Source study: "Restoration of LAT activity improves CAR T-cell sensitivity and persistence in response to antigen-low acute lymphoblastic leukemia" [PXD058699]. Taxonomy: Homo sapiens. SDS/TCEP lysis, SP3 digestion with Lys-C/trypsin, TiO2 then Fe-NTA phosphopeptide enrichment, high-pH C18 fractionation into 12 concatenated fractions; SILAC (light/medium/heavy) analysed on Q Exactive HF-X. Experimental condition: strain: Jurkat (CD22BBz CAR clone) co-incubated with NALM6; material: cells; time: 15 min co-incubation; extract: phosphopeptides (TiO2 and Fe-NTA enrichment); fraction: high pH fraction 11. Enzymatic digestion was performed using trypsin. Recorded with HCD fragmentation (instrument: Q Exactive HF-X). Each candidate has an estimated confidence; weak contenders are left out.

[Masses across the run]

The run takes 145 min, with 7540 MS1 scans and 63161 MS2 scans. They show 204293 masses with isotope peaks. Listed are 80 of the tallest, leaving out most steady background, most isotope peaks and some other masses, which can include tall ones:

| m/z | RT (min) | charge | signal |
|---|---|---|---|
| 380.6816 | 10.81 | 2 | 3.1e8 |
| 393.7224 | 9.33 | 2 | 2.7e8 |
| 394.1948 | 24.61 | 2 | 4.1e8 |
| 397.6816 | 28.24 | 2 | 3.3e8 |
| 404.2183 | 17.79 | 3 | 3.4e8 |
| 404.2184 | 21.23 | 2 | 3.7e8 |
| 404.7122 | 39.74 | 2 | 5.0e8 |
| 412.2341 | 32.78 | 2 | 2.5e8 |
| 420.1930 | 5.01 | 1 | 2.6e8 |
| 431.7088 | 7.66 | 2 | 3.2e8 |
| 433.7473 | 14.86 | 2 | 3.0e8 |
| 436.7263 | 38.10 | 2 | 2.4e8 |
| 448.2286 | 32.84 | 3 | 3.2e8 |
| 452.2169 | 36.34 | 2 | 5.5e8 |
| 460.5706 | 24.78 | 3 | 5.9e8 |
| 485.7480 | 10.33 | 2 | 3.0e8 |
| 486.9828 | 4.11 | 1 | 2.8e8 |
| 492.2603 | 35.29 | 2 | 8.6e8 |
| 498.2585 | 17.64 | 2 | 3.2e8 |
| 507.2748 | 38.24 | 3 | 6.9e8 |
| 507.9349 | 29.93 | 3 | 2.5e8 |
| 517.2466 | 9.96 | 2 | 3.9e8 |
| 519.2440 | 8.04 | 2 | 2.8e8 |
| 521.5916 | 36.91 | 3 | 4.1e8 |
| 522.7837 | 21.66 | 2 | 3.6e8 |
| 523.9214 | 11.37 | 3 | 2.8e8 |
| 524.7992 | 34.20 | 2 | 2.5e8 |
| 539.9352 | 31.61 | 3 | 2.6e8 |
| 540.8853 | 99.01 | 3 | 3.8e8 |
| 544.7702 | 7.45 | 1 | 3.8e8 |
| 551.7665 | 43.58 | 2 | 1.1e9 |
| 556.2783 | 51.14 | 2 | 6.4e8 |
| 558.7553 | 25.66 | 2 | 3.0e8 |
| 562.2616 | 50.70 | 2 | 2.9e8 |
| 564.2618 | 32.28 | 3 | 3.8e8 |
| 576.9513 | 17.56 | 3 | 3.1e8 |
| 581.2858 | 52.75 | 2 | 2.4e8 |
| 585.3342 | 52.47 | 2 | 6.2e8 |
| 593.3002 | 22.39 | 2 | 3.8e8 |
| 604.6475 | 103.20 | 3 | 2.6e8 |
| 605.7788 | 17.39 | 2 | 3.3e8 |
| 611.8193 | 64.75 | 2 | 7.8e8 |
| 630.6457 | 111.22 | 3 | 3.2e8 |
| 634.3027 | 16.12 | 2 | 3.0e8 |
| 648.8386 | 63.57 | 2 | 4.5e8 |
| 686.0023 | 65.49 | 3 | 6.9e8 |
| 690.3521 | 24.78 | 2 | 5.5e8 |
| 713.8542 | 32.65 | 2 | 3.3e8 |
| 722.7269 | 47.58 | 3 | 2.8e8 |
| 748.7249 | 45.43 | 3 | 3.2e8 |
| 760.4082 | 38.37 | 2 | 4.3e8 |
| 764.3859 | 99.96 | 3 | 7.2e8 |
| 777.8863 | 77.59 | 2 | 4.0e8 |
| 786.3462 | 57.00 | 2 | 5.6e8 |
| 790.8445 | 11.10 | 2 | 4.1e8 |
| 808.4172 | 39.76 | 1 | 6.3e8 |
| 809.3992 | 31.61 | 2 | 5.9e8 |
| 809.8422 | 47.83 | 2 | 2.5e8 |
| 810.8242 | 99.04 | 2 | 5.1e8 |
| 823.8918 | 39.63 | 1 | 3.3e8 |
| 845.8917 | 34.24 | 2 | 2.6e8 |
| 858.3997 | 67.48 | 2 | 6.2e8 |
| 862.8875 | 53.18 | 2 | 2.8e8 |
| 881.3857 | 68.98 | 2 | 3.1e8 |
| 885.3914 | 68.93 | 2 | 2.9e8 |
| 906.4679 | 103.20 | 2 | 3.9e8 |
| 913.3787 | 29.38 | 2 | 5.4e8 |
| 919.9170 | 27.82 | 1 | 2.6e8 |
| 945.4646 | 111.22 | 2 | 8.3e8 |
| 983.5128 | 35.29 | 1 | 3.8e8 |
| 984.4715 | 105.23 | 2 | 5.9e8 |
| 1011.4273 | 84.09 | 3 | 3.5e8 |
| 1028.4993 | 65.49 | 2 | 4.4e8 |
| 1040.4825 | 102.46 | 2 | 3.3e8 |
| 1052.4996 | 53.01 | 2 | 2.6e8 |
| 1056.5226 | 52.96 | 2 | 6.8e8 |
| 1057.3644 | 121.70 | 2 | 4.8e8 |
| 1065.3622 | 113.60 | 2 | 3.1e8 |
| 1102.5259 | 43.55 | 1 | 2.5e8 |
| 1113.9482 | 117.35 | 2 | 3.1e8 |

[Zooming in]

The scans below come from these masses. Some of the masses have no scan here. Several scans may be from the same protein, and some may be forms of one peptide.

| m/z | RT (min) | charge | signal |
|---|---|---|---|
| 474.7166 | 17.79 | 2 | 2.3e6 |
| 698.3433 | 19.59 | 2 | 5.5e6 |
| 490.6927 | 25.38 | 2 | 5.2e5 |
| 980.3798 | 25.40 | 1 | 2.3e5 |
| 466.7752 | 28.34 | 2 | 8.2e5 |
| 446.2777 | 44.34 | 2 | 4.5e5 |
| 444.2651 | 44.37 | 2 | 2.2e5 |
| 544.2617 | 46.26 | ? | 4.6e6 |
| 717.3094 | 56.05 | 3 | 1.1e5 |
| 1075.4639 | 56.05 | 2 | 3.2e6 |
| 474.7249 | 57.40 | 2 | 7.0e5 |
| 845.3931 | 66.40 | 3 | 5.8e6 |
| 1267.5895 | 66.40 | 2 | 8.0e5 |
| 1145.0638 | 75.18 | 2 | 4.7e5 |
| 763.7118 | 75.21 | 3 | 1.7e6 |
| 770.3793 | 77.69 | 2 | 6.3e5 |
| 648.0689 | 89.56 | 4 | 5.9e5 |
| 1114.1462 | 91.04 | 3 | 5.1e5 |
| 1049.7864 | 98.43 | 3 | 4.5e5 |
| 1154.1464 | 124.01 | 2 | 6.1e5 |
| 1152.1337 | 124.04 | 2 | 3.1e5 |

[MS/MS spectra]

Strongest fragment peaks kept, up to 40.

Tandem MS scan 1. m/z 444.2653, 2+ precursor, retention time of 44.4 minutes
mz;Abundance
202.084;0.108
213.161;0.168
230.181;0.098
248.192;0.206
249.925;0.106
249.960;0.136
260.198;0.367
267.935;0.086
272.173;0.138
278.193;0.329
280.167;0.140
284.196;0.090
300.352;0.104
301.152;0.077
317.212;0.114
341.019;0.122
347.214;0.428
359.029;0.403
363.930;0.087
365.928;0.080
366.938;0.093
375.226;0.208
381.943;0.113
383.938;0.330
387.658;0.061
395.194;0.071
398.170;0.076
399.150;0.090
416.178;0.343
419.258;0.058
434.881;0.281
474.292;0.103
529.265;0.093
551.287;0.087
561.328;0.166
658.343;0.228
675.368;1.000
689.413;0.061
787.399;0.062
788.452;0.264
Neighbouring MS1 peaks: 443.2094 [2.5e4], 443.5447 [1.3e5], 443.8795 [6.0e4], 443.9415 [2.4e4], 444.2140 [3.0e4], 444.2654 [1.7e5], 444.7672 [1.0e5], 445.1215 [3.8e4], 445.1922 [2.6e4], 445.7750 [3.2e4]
Peak assignments: 260.198 is y2, 375.226 is y3, 474.292 is y4, 561.328 is y5, 675.368 is y6, 788.452 is y7, 213.161 is b2, 658.343 is y6-NH3, 301.152 is internal NSV, 416.178 is internal NSVD
Peptide: VINSVDIK [very high]
From: WD repeat-containing protein 1 (WDR1, O75083)

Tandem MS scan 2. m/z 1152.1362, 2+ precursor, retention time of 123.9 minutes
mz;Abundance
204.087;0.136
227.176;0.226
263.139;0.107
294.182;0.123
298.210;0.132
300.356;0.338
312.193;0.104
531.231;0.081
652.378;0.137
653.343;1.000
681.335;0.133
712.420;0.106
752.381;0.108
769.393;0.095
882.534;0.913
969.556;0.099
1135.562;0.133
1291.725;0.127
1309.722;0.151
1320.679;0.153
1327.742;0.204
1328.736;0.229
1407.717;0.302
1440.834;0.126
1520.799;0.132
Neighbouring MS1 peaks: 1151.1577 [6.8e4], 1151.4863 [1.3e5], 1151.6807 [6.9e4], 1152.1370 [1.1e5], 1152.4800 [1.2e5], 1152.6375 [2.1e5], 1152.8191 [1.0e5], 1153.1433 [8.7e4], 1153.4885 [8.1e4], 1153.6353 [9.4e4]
Peak assignments: 882.534 is y8, 1320.679 is y12, 1407.717 is y13, 1520.799 is y14, 227.176 is b2, 298.210 is b3, 1309.722 is y13-H3PO4, 752.381 is y14-NH3 2+, 294.182 is internal PTL-H2O, 312.193 is internal PTL
Peptide: LIASSPTLISGITS[Phospho]PPLLDSIK [very low]; alternatively LIASSPTLISGIT[Phospho]SPPLLDSIK [very low]; alternatively LIASS[Phospho]PTLISGITSPPLLDSIK [very low]; alternatively LIASSPTLIS[Phospho]GITSPPLLDSIK [very low]
The peaks do not settle the modification site.
From: Zinc finger protein 362 (ZNF362, Q5T0B9)

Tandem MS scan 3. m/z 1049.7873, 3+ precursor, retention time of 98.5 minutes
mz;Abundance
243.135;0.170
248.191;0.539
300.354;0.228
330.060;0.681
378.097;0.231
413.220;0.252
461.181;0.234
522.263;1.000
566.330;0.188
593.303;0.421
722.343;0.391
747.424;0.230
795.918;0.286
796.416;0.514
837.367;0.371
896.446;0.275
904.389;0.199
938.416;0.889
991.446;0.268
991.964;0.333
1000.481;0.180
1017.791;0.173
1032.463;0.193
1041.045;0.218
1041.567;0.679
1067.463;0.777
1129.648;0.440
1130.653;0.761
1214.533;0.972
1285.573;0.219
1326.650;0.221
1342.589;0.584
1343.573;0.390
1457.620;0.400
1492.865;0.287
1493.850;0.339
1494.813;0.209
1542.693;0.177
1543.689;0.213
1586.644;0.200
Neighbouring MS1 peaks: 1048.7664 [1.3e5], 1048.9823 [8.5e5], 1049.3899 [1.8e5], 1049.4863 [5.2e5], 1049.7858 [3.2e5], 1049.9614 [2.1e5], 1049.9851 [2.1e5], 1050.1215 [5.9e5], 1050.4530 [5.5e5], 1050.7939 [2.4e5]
Peak assignments: 522.263 is y4, 593.303 is y5, 722.343 is y6, 837.367 is y7, 938.416 is y8, 1067.463 is y9, 1214.533 is y10, 1285.573 is y11, 1342.589 is y12, 1457.620 is y13, 1586.644 is y14, 904.389 is b8, 1032.463 is b9, 1543.689 is b14-H2O, 991.964 is b19-H3PO4 2+, 243.135 is internal LE
Peptide: IK[Label:2H(4)]GS[Phospho]S[Phospho]PGIQDTLEAEDGAFETDEAPEDR[Label:13C(6)] [high]
From: WD repeat-containing protein 3 (WDR3, Q9UNX4)

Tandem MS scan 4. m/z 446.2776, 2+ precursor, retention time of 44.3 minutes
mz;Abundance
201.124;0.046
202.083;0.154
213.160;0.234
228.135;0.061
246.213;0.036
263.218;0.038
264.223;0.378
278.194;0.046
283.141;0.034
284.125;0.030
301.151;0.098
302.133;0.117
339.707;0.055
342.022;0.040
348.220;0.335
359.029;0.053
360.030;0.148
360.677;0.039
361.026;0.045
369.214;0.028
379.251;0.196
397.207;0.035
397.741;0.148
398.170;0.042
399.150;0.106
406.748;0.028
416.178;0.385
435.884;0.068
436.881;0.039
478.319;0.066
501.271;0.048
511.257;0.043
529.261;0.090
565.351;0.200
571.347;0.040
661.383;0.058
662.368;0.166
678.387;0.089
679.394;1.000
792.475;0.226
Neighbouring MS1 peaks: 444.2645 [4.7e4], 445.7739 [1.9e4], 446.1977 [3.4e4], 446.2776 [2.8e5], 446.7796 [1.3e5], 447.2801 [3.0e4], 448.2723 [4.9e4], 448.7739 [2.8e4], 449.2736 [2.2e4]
Against scan 1, the neutral mass is about 4.02 Da heavier. Recurring here: that scan's b2. Shifted by that mass: scan 1's y2 to 264.223, y3 to 379.251, y4 to 478.319, y5 to 565.351, y6 to 679.394.
Peak assignments: 264.223 is y2, 379.251 is y3, 478.319 is y4, 565.351 is y5, 679.394 is y6, 792.475 is y7, 213.160 is b2, 246.213 is y2-H2O, 661.383 is y6-H2O, 662.368 is y6-NH3, 397.207 is b4-NH3, 202.083 is internal NS, 228.135 is internal IN, 283.141 is internal NSV-H2O, 284.125 is internal SVD-H2O, 301.151 is internal NSV, 302.133 is internal SVD, 416.178 is internal NSVD
Peptide: VINSVDIK[Label:2H(4)] [very high]
From: WD repeat-containing protein 1 (WDR1, O75083)

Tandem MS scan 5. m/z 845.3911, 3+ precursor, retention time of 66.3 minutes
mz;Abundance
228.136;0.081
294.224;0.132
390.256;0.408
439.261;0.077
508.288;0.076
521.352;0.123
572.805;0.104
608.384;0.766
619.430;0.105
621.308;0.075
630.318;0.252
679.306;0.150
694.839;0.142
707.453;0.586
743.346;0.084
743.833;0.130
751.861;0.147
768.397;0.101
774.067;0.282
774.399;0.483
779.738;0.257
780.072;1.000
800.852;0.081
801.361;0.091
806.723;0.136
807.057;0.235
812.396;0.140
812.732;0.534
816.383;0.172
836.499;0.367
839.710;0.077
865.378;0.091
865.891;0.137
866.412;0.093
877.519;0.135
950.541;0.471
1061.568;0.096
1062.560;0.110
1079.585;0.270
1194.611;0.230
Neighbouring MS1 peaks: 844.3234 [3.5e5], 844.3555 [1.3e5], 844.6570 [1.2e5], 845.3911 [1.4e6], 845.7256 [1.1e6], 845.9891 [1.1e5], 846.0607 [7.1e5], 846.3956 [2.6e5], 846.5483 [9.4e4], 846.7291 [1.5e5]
Peak assignments: 294.224 is y2, 521.352 is y4, 608.384 is y5, 707.453 is y6, 836.499 is y7, 950.541 is y8, 1079.585 is y9, 1194.611 is y10, 228.136 is b2, 390.256 is b3, 619.430 is b5, 877.519 is b7, 439.261 is b7 2+, 1061.568 is y9-H2O, 1062.560 is y9-NH3, 679.306 is b11-H3PO4 2+, 743.833 is b12-H3PO4 2+, 800.852 is b13-H3PO4 2+, 865.378 is b14-H3PO4 2+, 812.732 is p-H3PO4 3+, 839.710 is p-NH3 3+, 801.361 is b13-H3PO4 2+ isotope
Peptide: VQR[Label:13C(6)]PK[Label:2H(4)]EES[Phospho]S[Phospho]EDENEVSNILR[Label:13C(6)] [very high]
From: OTU domain-containing protein 4 (OTUD4, Q01804)

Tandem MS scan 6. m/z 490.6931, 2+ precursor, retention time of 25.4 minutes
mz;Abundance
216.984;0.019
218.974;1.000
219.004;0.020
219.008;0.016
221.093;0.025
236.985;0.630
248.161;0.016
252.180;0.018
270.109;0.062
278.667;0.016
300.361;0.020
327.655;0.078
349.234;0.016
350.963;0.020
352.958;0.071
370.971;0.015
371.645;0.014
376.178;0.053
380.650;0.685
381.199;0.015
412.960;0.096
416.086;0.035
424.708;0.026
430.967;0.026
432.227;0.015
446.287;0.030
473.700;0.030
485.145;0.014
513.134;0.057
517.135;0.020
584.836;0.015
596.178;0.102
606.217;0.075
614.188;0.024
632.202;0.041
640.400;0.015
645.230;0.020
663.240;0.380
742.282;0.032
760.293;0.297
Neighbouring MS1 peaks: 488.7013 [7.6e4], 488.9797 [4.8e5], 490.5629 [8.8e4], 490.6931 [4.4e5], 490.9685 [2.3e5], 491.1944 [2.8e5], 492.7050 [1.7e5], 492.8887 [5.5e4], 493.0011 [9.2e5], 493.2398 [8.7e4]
Peak assignments: 248.161 is y2, 606.217 is y4, 663.240 is y5, 760.293 is y6, 380.650 is y6 2+, 221.093 is b2, 645.230 is y5-H2O, 742.282 is y6-H2O, 371.645 is y6-H2O 2+, 270.109 is internal PGD, 416.086 is internal GDY[Phospho], 517.135 is internal GDY[Phospho]T, 614.188 is internal PGDY[Phospho]T
Peptide: GYPGDY[Phospho]TK [very high]
From: Trifunctional purine biosynthetic protein adenosine-3 (GART, P22102)

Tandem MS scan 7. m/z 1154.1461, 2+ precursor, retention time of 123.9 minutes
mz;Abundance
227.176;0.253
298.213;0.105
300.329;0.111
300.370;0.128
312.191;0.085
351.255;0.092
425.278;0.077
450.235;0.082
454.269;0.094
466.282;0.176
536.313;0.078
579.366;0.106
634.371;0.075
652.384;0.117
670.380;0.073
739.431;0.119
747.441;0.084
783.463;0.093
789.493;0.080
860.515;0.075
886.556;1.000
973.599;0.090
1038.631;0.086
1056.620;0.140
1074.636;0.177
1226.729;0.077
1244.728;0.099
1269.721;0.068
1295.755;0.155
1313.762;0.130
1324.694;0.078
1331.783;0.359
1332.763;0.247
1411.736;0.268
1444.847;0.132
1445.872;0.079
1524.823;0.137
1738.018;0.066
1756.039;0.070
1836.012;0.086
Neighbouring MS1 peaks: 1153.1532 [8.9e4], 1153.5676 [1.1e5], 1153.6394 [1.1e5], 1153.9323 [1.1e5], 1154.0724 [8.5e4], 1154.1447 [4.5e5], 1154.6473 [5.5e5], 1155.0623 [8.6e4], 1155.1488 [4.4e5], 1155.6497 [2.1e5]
Peak assignments: 351.255 is y3, 466.282 is y4, 579.366 is y5, 886.556 is y8, 1074.636 is y10, 1411.736 is y13, 1524.823 is y14, 1836.012 is y17, 227.176 is b2, 298.213 is b3, 670.380 is b7, 783.463 is b8, 1056.620 is y10-H2O, 1226.729 is y12-H2O, 1313.762 is y13-H3PO4, 1738.018 is y17-H3PO4, 454.269 is b5-H2O, 312.191 is internal PTL, 425.278 is internal PTLI, 536.313 is internal PPLLD
Peptide: LIASSPTLIS[Phospho]GITSPPLLDSIK[Label:2H(4)] [low]; alternatively LIASSPTLISGITS[Phospho]PPLLDSIK[Label:2H(4)] [very low]; alternatively LIASSPTLISGIT[Phospho]SPPLLDSIK[Label:2H(4)] [very low]
The peaks do not settle the modification site.
From: Zinc finger protein 362 (ZNF362, Q5T0B9)

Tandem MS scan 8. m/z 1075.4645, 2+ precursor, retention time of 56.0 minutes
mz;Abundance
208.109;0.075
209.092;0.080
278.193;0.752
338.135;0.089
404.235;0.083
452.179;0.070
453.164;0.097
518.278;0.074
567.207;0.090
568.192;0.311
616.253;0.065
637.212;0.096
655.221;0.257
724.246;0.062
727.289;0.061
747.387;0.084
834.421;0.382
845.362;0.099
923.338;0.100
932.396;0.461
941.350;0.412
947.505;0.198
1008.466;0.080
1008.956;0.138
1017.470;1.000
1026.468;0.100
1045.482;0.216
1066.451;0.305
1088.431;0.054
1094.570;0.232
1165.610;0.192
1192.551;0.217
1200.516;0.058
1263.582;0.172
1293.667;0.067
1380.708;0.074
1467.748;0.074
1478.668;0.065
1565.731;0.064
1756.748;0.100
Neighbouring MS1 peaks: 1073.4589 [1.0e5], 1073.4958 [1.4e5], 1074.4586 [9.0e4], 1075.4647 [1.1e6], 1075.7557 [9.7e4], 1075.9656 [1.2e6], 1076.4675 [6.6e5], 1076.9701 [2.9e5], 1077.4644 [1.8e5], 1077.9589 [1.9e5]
Peak assignments: 278.193 is y2, 616.253 is y5, 845.362 is y7, 932.396 is y8, 1045.482 is y9, 1192.551 is y10, 1263.582 is y11, 1478.668 is y13, 404.235 is y4-H3PO4, 518.278 is y5-H3PO4, 727.289 is y6-NH3, 747.387 is y7-H3PO4, 834.421 is y8-H3PO4, 947.505 is y9-H3PO4, 1094.570 is y10-H3PO4, 1165.610 is y11-H3PO4, 1293.667 is y12-H3PO4, 1380.708 is y13-H3PO4, 1467.748 is y14-H3PO4, 208.109 is b2-H2O, 209.092 is b2-NH3, 338.135 is b3-NH3, 452.179 is b4-H2O, 453.164 is b4-NH3, 567.207 is b5-H2O, 568.192 is b5-NH3, 655.221 is b6-NH3, 941.350 is b9-NH3, 1088.431 is b10-NH3, 1200.516 is b11-H2O, 1026.468 is p-H3PO4 2+, 1066.451 is p-H2O 2+
Peptide: QPEDDSSQAFISTQNGS[Phospho]PR[Label:13C(6)] [very high]
From: Membrane-associated guanylate kinase, WW and PDZ domain-containing protein 3 (MAGI3, Q5TCQ9)

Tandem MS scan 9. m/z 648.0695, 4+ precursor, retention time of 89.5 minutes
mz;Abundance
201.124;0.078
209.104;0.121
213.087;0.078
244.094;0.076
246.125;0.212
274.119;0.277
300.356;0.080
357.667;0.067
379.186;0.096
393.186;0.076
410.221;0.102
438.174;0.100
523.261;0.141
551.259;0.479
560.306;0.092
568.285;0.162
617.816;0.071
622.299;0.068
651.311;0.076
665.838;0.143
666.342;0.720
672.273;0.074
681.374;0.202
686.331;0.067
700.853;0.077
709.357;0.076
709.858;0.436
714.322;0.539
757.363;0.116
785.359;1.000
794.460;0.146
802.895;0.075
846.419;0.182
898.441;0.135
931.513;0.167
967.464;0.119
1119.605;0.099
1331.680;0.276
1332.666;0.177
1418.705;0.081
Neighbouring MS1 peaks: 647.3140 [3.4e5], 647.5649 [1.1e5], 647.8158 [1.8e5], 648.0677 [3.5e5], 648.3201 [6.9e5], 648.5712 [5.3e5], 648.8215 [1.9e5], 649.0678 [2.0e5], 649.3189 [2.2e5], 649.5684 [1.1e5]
Peak assignments: 410.221 is y4, 568.285 is y6, 681.374 is y7, 794.460 is y8, 931.513 is y9, 1119.605 is y11, 560.306 is y11 2+, 617.816 is y12 2+, 1331.680 is y13, 666.342 is y13 2+, 1418.705 is y14, 709.858 is y14 2+, 802.895 is y15 2+, 846.419 is y16 2+, 209.104 is b2, 438.174 is b5, 551.259 is b6, 714.322 is b7, 357.667 is b7 2+, 785.359 is b8, 393.186 is b8 2+, 898.441 is b9, 700.853 is y14-H2O 2+, 967.464 is b10-H2O, 523.261 is a6, 686.331 is a7, 757.363 is a8, 201.124 is internal IS, 213.087 is internal PD, 246.125 is internal SW-CO, 274.119 is internal SW, 651.311 is internal PDSTHL
Peptide: AHDGGIYAISWSPDSTHLLSASGDK[Label:2H(4)] [very high]
From: WD repeat-containing protein 1 (WDR1, O75083)

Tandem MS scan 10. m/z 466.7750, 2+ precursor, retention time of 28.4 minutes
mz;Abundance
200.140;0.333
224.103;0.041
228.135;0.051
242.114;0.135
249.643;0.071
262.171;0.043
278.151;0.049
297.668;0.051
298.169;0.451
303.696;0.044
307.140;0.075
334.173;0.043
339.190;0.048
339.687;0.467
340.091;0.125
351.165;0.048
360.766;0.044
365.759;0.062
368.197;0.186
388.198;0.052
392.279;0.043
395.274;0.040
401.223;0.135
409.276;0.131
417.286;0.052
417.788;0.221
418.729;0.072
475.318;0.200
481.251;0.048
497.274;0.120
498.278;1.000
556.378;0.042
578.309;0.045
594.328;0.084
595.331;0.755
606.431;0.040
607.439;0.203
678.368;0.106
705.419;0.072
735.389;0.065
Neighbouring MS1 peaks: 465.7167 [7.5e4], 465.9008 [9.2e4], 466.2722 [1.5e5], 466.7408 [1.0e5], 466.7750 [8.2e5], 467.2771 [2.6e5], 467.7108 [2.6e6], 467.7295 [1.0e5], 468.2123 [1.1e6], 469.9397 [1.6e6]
Peak assignments: 392.279 is y3, 705.419 is y5, 228.135 is b2, 262.171 is y2-NH3, 475.318 is y4-H3PO4, 278.151 is y4-H2O 2+, 607.439 is y5-H3PO4, 360.766 is y6-H3PO4 2+, 556.378 is b5-H3PO4, 200.140 is a2, 417.788 is p-H3PO4 2+
Peptide: NLK[Label:2H(4)]T[Phospho]LQK[Label:2H(4)] [moderate]; alternatively NIK[Label:2H(4)]T[Phospho]LQK[Label:2H(4)] [very low]
The I/L forms fit the peaks equally well.
From: Serine/threonine-protein kinase 10 (STK10, O94804) (or a close relative)

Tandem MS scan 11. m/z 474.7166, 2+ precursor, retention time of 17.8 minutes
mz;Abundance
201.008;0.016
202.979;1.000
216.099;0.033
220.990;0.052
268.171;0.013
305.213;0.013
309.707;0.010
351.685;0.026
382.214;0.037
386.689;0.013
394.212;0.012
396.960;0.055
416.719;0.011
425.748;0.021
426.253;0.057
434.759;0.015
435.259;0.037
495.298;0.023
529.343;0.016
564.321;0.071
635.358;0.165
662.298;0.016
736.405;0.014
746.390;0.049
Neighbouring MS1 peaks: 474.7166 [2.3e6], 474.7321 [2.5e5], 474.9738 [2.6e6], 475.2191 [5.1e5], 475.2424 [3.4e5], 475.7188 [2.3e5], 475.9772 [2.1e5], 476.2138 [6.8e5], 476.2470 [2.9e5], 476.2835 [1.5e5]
Peak assignments: 268.171 is y2, 382.214 is y3, 495.298 is y4, 662.298 is y5, 216.099 is b2, 564.321 is y5-H3PO4, 635.358 is y6-H3PO4, 736.405 is y7-H3PO4
Peptide: NTAS[Phospho]LNSR[Label:13C(6)] [very high]
From: Krev interaction trapped protein 1 (KRIT1, O00522)

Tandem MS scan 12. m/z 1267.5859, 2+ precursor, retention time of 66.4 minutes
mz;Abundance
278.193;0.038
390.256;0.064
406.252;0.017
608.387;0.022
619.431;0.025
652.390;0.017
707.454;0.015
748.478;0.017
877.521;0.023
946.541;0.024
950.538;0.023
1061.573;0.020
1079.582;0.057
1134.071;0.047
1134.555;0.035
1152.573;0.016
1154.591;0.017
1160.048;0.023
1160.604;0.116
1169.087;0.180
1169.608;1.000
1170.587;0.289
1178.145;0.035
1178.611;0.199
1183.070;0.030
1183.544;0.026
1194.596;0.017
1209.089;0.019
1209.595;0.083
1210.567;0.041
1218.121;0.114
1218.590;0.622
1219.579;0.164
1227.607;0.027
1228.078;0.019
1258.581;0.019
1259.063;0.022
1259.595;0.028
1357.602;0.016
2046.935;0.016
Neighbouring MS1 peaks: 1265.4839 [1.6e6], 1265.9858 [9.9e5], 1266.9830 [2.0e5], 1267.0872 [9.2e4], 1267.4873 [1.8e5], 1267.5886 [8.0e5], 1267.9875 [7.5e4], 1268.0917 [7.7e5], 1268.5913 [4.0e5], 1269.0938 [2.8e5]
The same neutral mass as scan 5, in a different charge state and at about the same time. Shared peaks include scan 5's b3, b5, b7, y5, y6, y8, y9 and y10.
Peak assignments: 608.387 is y5, 707.454 is y6, 950.538 is y8, 1079.582 is y9, 1194.596 is y10, 390.256 is b3, 619.431 is b5, 748.478 is b6, 877.521 is b7, 1061.573 is y9-H2O, 2046.935 is y17-H3PO4, 946.541 is b8-H3PO4, 1357.602 is b11-H3PO4, 1218.590 is p-H3PO4 2+, 1258.581 is p-H2O 2+, 1259.063 is p-NH3 2+
Peptide: VQR[Label:13C(6)]PK[Label:2H(4)]EES[Phospho]S[Phospho]EDENEVSNILR[Label:13C(6)] [very high]
From: OTU domain-containing protein 4 (OTUD4, Q01804)

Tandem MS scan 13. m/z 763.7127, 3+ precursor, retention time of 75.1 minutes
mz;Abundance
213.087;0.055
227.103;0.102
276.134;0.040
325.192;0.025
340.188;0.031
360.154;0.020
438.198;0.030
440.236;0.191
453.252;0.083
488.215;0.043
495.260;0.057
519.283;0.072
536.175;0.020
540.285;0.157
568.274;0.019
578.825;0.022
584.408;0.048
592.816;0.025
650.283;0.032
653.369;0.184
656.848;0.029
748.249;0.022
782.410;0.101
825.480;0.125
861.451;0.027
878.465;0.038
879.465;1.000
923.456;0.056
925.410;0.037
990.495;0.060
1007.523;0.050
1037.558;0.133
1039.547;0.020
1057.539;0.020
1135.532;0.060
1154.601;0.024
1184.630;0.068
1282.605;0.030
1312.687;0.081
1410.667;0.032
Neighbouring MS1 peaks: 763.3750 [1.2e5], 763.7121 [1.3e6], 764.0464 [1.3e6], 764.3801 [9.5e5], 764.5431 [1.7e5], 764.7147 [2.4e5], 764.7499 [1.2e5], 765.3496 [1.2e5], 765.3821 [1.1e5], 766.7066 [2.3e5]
Peak assignments: 325.192 is y3, 453.252 is y5, 540.285 is y6, 653.369 is y7, 782.410 is y8, 879.465 is y9, 440.236 is y9 2+, 1007.523 is y10, 1154.601 is y11, 584.408 is b6, 923.456 is b9, 1135.532 is b11, 568.274 is b11 2+, 1282.605 is b12, 1410.667 is b13, 861.451 is y9-H2O, 990.495 is y10-NH3, 495.260 is y10-H2O 2+, 825.480 is b9-H3PO4, 1037.558 is b11-H3PO4, 519.283 is b11-H3PO4 2+, 1184.630 is b12-H3PO4, 592.816 is b12-H3PO4 2+, 1312.687 is b13-H3PO4, 656.848 is b13-H3PO4 2+, 213.087 is internal DP, 227.103 is internal PE, 276.134 is internal FQ, 340.188 is internal PEL, 360.154 is internal PDF, 488.215 is internal PDFQ, 536.175 is internal PVGS[Phospho]D
Peptide: VGVK[Label:2H(4)]PVGS[Phospho]DPDFQPELSGAGSR[Label:13C(6)] [high]
From: Thioredoxin-like protein 1 (TXNL1, O43396)

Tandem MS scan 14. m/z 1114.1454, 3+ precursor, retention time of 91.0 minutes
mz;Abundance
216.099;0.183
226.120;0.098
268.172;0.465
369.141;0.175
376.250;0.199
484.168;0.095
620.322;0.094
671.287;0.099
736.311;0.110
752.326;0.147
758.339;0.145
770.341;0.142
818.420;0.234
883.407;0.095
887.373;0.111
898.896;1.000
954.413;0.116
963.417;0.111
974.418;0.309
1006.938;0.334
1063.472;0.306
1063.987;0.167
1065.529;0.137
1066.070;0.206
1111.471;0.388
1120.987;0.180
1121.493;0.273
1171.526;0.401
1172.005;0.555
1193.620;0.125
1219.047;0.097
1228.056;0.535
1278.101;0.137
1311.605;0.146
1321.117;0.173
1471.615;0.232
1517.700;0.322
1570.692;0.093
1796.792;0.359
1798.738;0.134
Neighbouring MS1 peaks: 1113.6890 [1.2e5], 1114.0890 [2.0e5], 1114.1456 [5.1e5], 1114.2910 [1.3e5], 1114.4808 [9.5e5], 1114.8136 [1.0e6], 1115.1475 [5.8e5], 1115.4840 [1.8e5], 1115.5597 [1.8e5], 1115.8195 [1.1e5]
Peak assignments: 268.172 is y2, 758.339 is y8, 887.373 is y9, 974.418 is y10, 1111.471 is y11, 1311.605 is y13, 1471.615 is y14, 736.311 is y14 2+, 1570.692 is y15, 1796.792 is y17, 898.896 is y17 2+, 963.417 is y18 2+, 1006.938 is y19 2+, 1063.472 is y20 2+, 1120.987 is y21 2+, 1171.526 is y22 2+, 1228.056 is y23 2+, 1321.117 is y25 2+, 216.099 is b2, 954.413 is y18-H2O 2+, 1219.047 is y23-H2O 2+, 1121.493 is y21 2+ isotope
Peptide: NTTS[Phospho]SESVLTDLSEPEVC[Carbamidomethyl]SIHSESSGGSDSR[Label:13C(6)] [low]; alternatively NTTSS[Phospho]ESVLTDLSEPEVC[Carbamidomethyl]SIHSESSGGSDSR[Label:13C(6)] [very low]; alternatively NTT[Phospho]SSESVLTDLSEPEVC[Carbamidomethyl]SIHSESSGGSDSR[Label:13C(6)] [very low]
The peaks do not settle the modification site.
From: StAR-related lipid transfer protein 13 (STARD13, Q9Y3M8)

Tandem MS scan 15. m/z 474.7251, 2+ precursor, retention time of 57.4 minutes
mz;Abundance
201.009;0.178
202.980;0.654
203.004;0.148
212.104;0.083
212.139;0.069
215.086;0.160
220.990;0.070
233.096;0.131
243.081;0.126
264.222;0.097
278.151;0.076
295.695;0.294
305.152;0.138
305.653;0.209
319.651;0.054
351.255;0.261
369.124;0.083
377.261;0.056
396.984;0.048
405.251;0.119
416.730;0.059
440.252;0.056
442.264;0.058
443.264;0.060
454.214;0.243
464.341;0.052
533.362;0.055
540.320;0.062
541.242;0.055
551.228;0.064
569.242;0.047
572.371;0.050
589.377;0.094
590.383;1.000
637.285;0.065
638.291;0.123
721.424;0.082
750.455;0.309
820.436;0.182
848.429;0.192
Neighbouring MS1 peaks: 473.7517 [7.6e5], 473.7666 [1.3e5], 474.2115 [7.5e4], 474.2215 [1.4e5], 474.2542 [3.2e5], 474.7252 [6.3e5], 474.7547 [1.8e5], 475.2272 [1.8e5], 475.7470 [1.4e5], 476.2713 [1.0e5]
Peak assignments: 264.222 is y2, 351.255 is y3, 464.341 is y4, 533.362 is y5-H3PO4, 590.383 is y6-H3PO4, 295.695 is y6-H3PO4 2+, 721.424 is y7-H3PO4, 243.081 is b2-H2O, 233.096 is a2
Peptide: EMGS[Phospho]LSIK[Label:2H(4)] [very high]
From: Serine/threonine-protein kinase 10 (STK10, O94804)

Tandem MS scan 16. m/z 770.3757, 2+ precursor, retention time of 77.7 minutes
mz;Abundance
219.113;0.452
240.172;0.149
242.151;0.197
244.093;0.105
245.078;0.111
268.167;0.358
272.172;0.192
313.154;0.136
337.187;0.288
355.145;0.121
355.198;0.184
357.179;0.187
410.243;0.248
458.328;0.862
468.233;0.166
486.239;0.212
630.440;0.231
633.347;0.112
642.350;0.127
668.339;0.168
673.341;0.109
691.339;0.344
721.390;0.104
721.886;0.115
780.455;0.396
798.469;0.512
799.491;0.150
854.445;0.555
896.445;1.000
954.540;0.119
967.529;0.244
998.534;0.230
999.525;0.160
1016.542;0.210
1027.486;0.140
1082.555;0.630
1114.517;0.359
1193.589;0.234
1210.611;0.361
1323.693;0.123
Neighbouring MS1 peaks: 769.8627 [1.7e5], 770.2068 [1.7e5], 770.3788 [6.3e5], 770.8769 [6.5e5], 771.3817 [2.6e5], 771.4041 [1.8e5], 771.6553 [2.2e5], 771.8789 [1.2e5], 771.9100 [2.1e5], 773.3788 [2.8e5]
Peak assignments: 458.328 is y4, 896.445 is y8, 1027.486 is y9, 1114.517 is y10, 691.339 is y13 2+, 313.154 is b4, 798.469 is y8-H3PO4, 1016.542 is y10-H3PO4, 642.350 is y13-H3PO4 2+, 721.390 is p-H3PO4 2+, 268.167 is internal PGL, 355.198 is internal SPGL, 486.239 is internal PGLSM, 721.886 is p-H3PO4 2+ isotope
Peptide: ASPGLSMPSSS[Phospho]PPIK[Label:2H(4)] [low]; alternatively ASPGLSMPSS[Phospho]SPPIK[Label:2H(4)] [very low]; alternatively ASPGLSMPS[Phospho]SSPPIK[Label:2H(4)] [very low]
The peaks do not settle the modification site.
From: Krueppel-like factor 3 (KLF3, P57682)

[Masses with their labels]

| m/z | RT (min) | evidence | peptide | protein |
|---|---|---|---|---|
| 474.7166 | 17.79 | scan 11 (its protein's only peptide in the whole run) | NTAS[Phospho]LNSR[Label:13C(6)] | KRIT1 (rests on one peptide) |
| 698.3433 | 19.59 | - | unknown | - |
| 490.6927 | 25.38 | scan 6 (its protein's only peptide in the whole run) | GYPGDY[Phospho]TK | GART (rests on one peptide) |
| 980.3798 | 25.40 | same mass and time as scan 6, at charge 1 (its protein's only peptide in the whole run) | GYPGDY[Phospho]TK | GART (rests on one peptide) |
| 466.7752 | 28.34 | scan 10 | NLK[Label:2H(4)]T[Phospho]LQK[Label:2H(4)] (I or L uncertain) | STK10 (or a close relative) |
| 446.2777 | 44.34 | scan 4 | VINSVDIK[Label:2H(4)] | WDR1 |
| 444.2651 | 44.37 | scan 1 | VINSVDIK | WDR1 |
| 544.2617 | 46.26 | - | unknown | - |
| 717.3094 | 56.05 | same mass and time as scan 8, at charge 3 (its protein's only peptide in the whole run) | QPEDDSSQAFISTQNGS[Phospho]PR[Label:13C(6)] | MAGI3 (rests on one peptide) |
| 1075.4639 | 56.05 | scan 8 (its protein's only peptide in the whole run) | QPEDDSSQAFISTQNGS[Phospho]PR[Label:13C(6)] | MAGI3 (rests on one peptide) |
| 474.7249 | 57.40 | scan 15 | EMGS[Phospho]LSIK[Label:2H(4)] | STK10 |
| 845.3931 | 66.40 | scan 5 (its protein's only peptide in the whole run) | VQR[Label:13C(6)]PK[Label:2H(4)]EES[Phospho]S[Phospho]EDENEVSNILR[Label:13C(6)] | OTUD4 (rests on one peptide) |
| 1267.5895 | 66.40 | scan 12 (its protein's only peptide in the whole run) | VQR[Label:13C(6)]PK[Label:2H(4)]EES[Phospho]S[Phospho]EDENEVSNILR[Label:13C(6)] | OTUD4 (rests on one peptide) |
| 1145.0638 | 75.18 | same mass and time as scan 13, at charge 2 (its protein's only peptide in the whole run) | VGVK[Label:2H(4)]PVGS[Phospho]DPDFQPELSGAGSR[Label:13C(6)] | TXNL1 (rests on one peptide) |
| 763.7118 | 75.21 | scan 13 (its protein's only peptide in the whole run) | VGVK[Label:2H(4)]PVGS[Phospho]DPDFQPELSGAGSR[Label:13C(6)] | TXNL1 (rests on one peptide) |
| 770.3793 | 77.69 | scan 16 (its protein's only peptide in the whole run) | ASPGLSMPSSS[Phospho]PPIK[Label:2H(4)] (site uncertain) | KLF3 (rests on one peptide) |
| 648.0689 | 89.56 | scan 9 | AHDGGIYAISWSPDSTHLLSASGDK[Label:2H(4)] | WDR1 |
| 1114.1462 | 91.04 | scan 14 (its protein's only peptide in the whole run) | NTTS[Phospho]SESVLTDLSEPEVC[Carbamidomethyl]SIHSESSGGSDSR[Label:13C(6)] (site uncertain) | STARD13 (rests on one peptide) |
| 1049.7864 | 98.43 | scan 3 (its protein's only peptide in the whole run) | IK[Label:2H(4)]GS[Phospho]S[Phospho]PGIQDTLEAEDGAFETDEAPEDR[Label:13C(6)] | WDR3 (rests on one peptide) |
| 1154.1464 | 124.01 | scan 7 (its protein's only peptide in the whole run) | LIASSPTLIS[Phospho]GITSPPLLDSIK[Label:2H(4)] (site uncertain) | ZNF362 (rests on one peptide) |
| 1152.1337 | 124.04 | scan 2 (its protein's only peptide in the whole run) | LIASSPTLISGITS[Phospho]PPLLDSIK (site uncertain) | ZNF362 (rests on one peptide) |

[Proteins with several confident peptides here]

- Scans 1, 4 and 9: 2 peptides of WD repeat-containing protein 1 (WDR1, O75083). These scans cover residues 148-155 and 232-256 of its 606 residues.
- Scans 10 and 15: 2 peptides of Serine/threonine-protein kinase 10 (STK10, O94804). These scans cover residues 182-188 and 511-518 of its 968 residues. 1 of the peptides could also come from a close relative.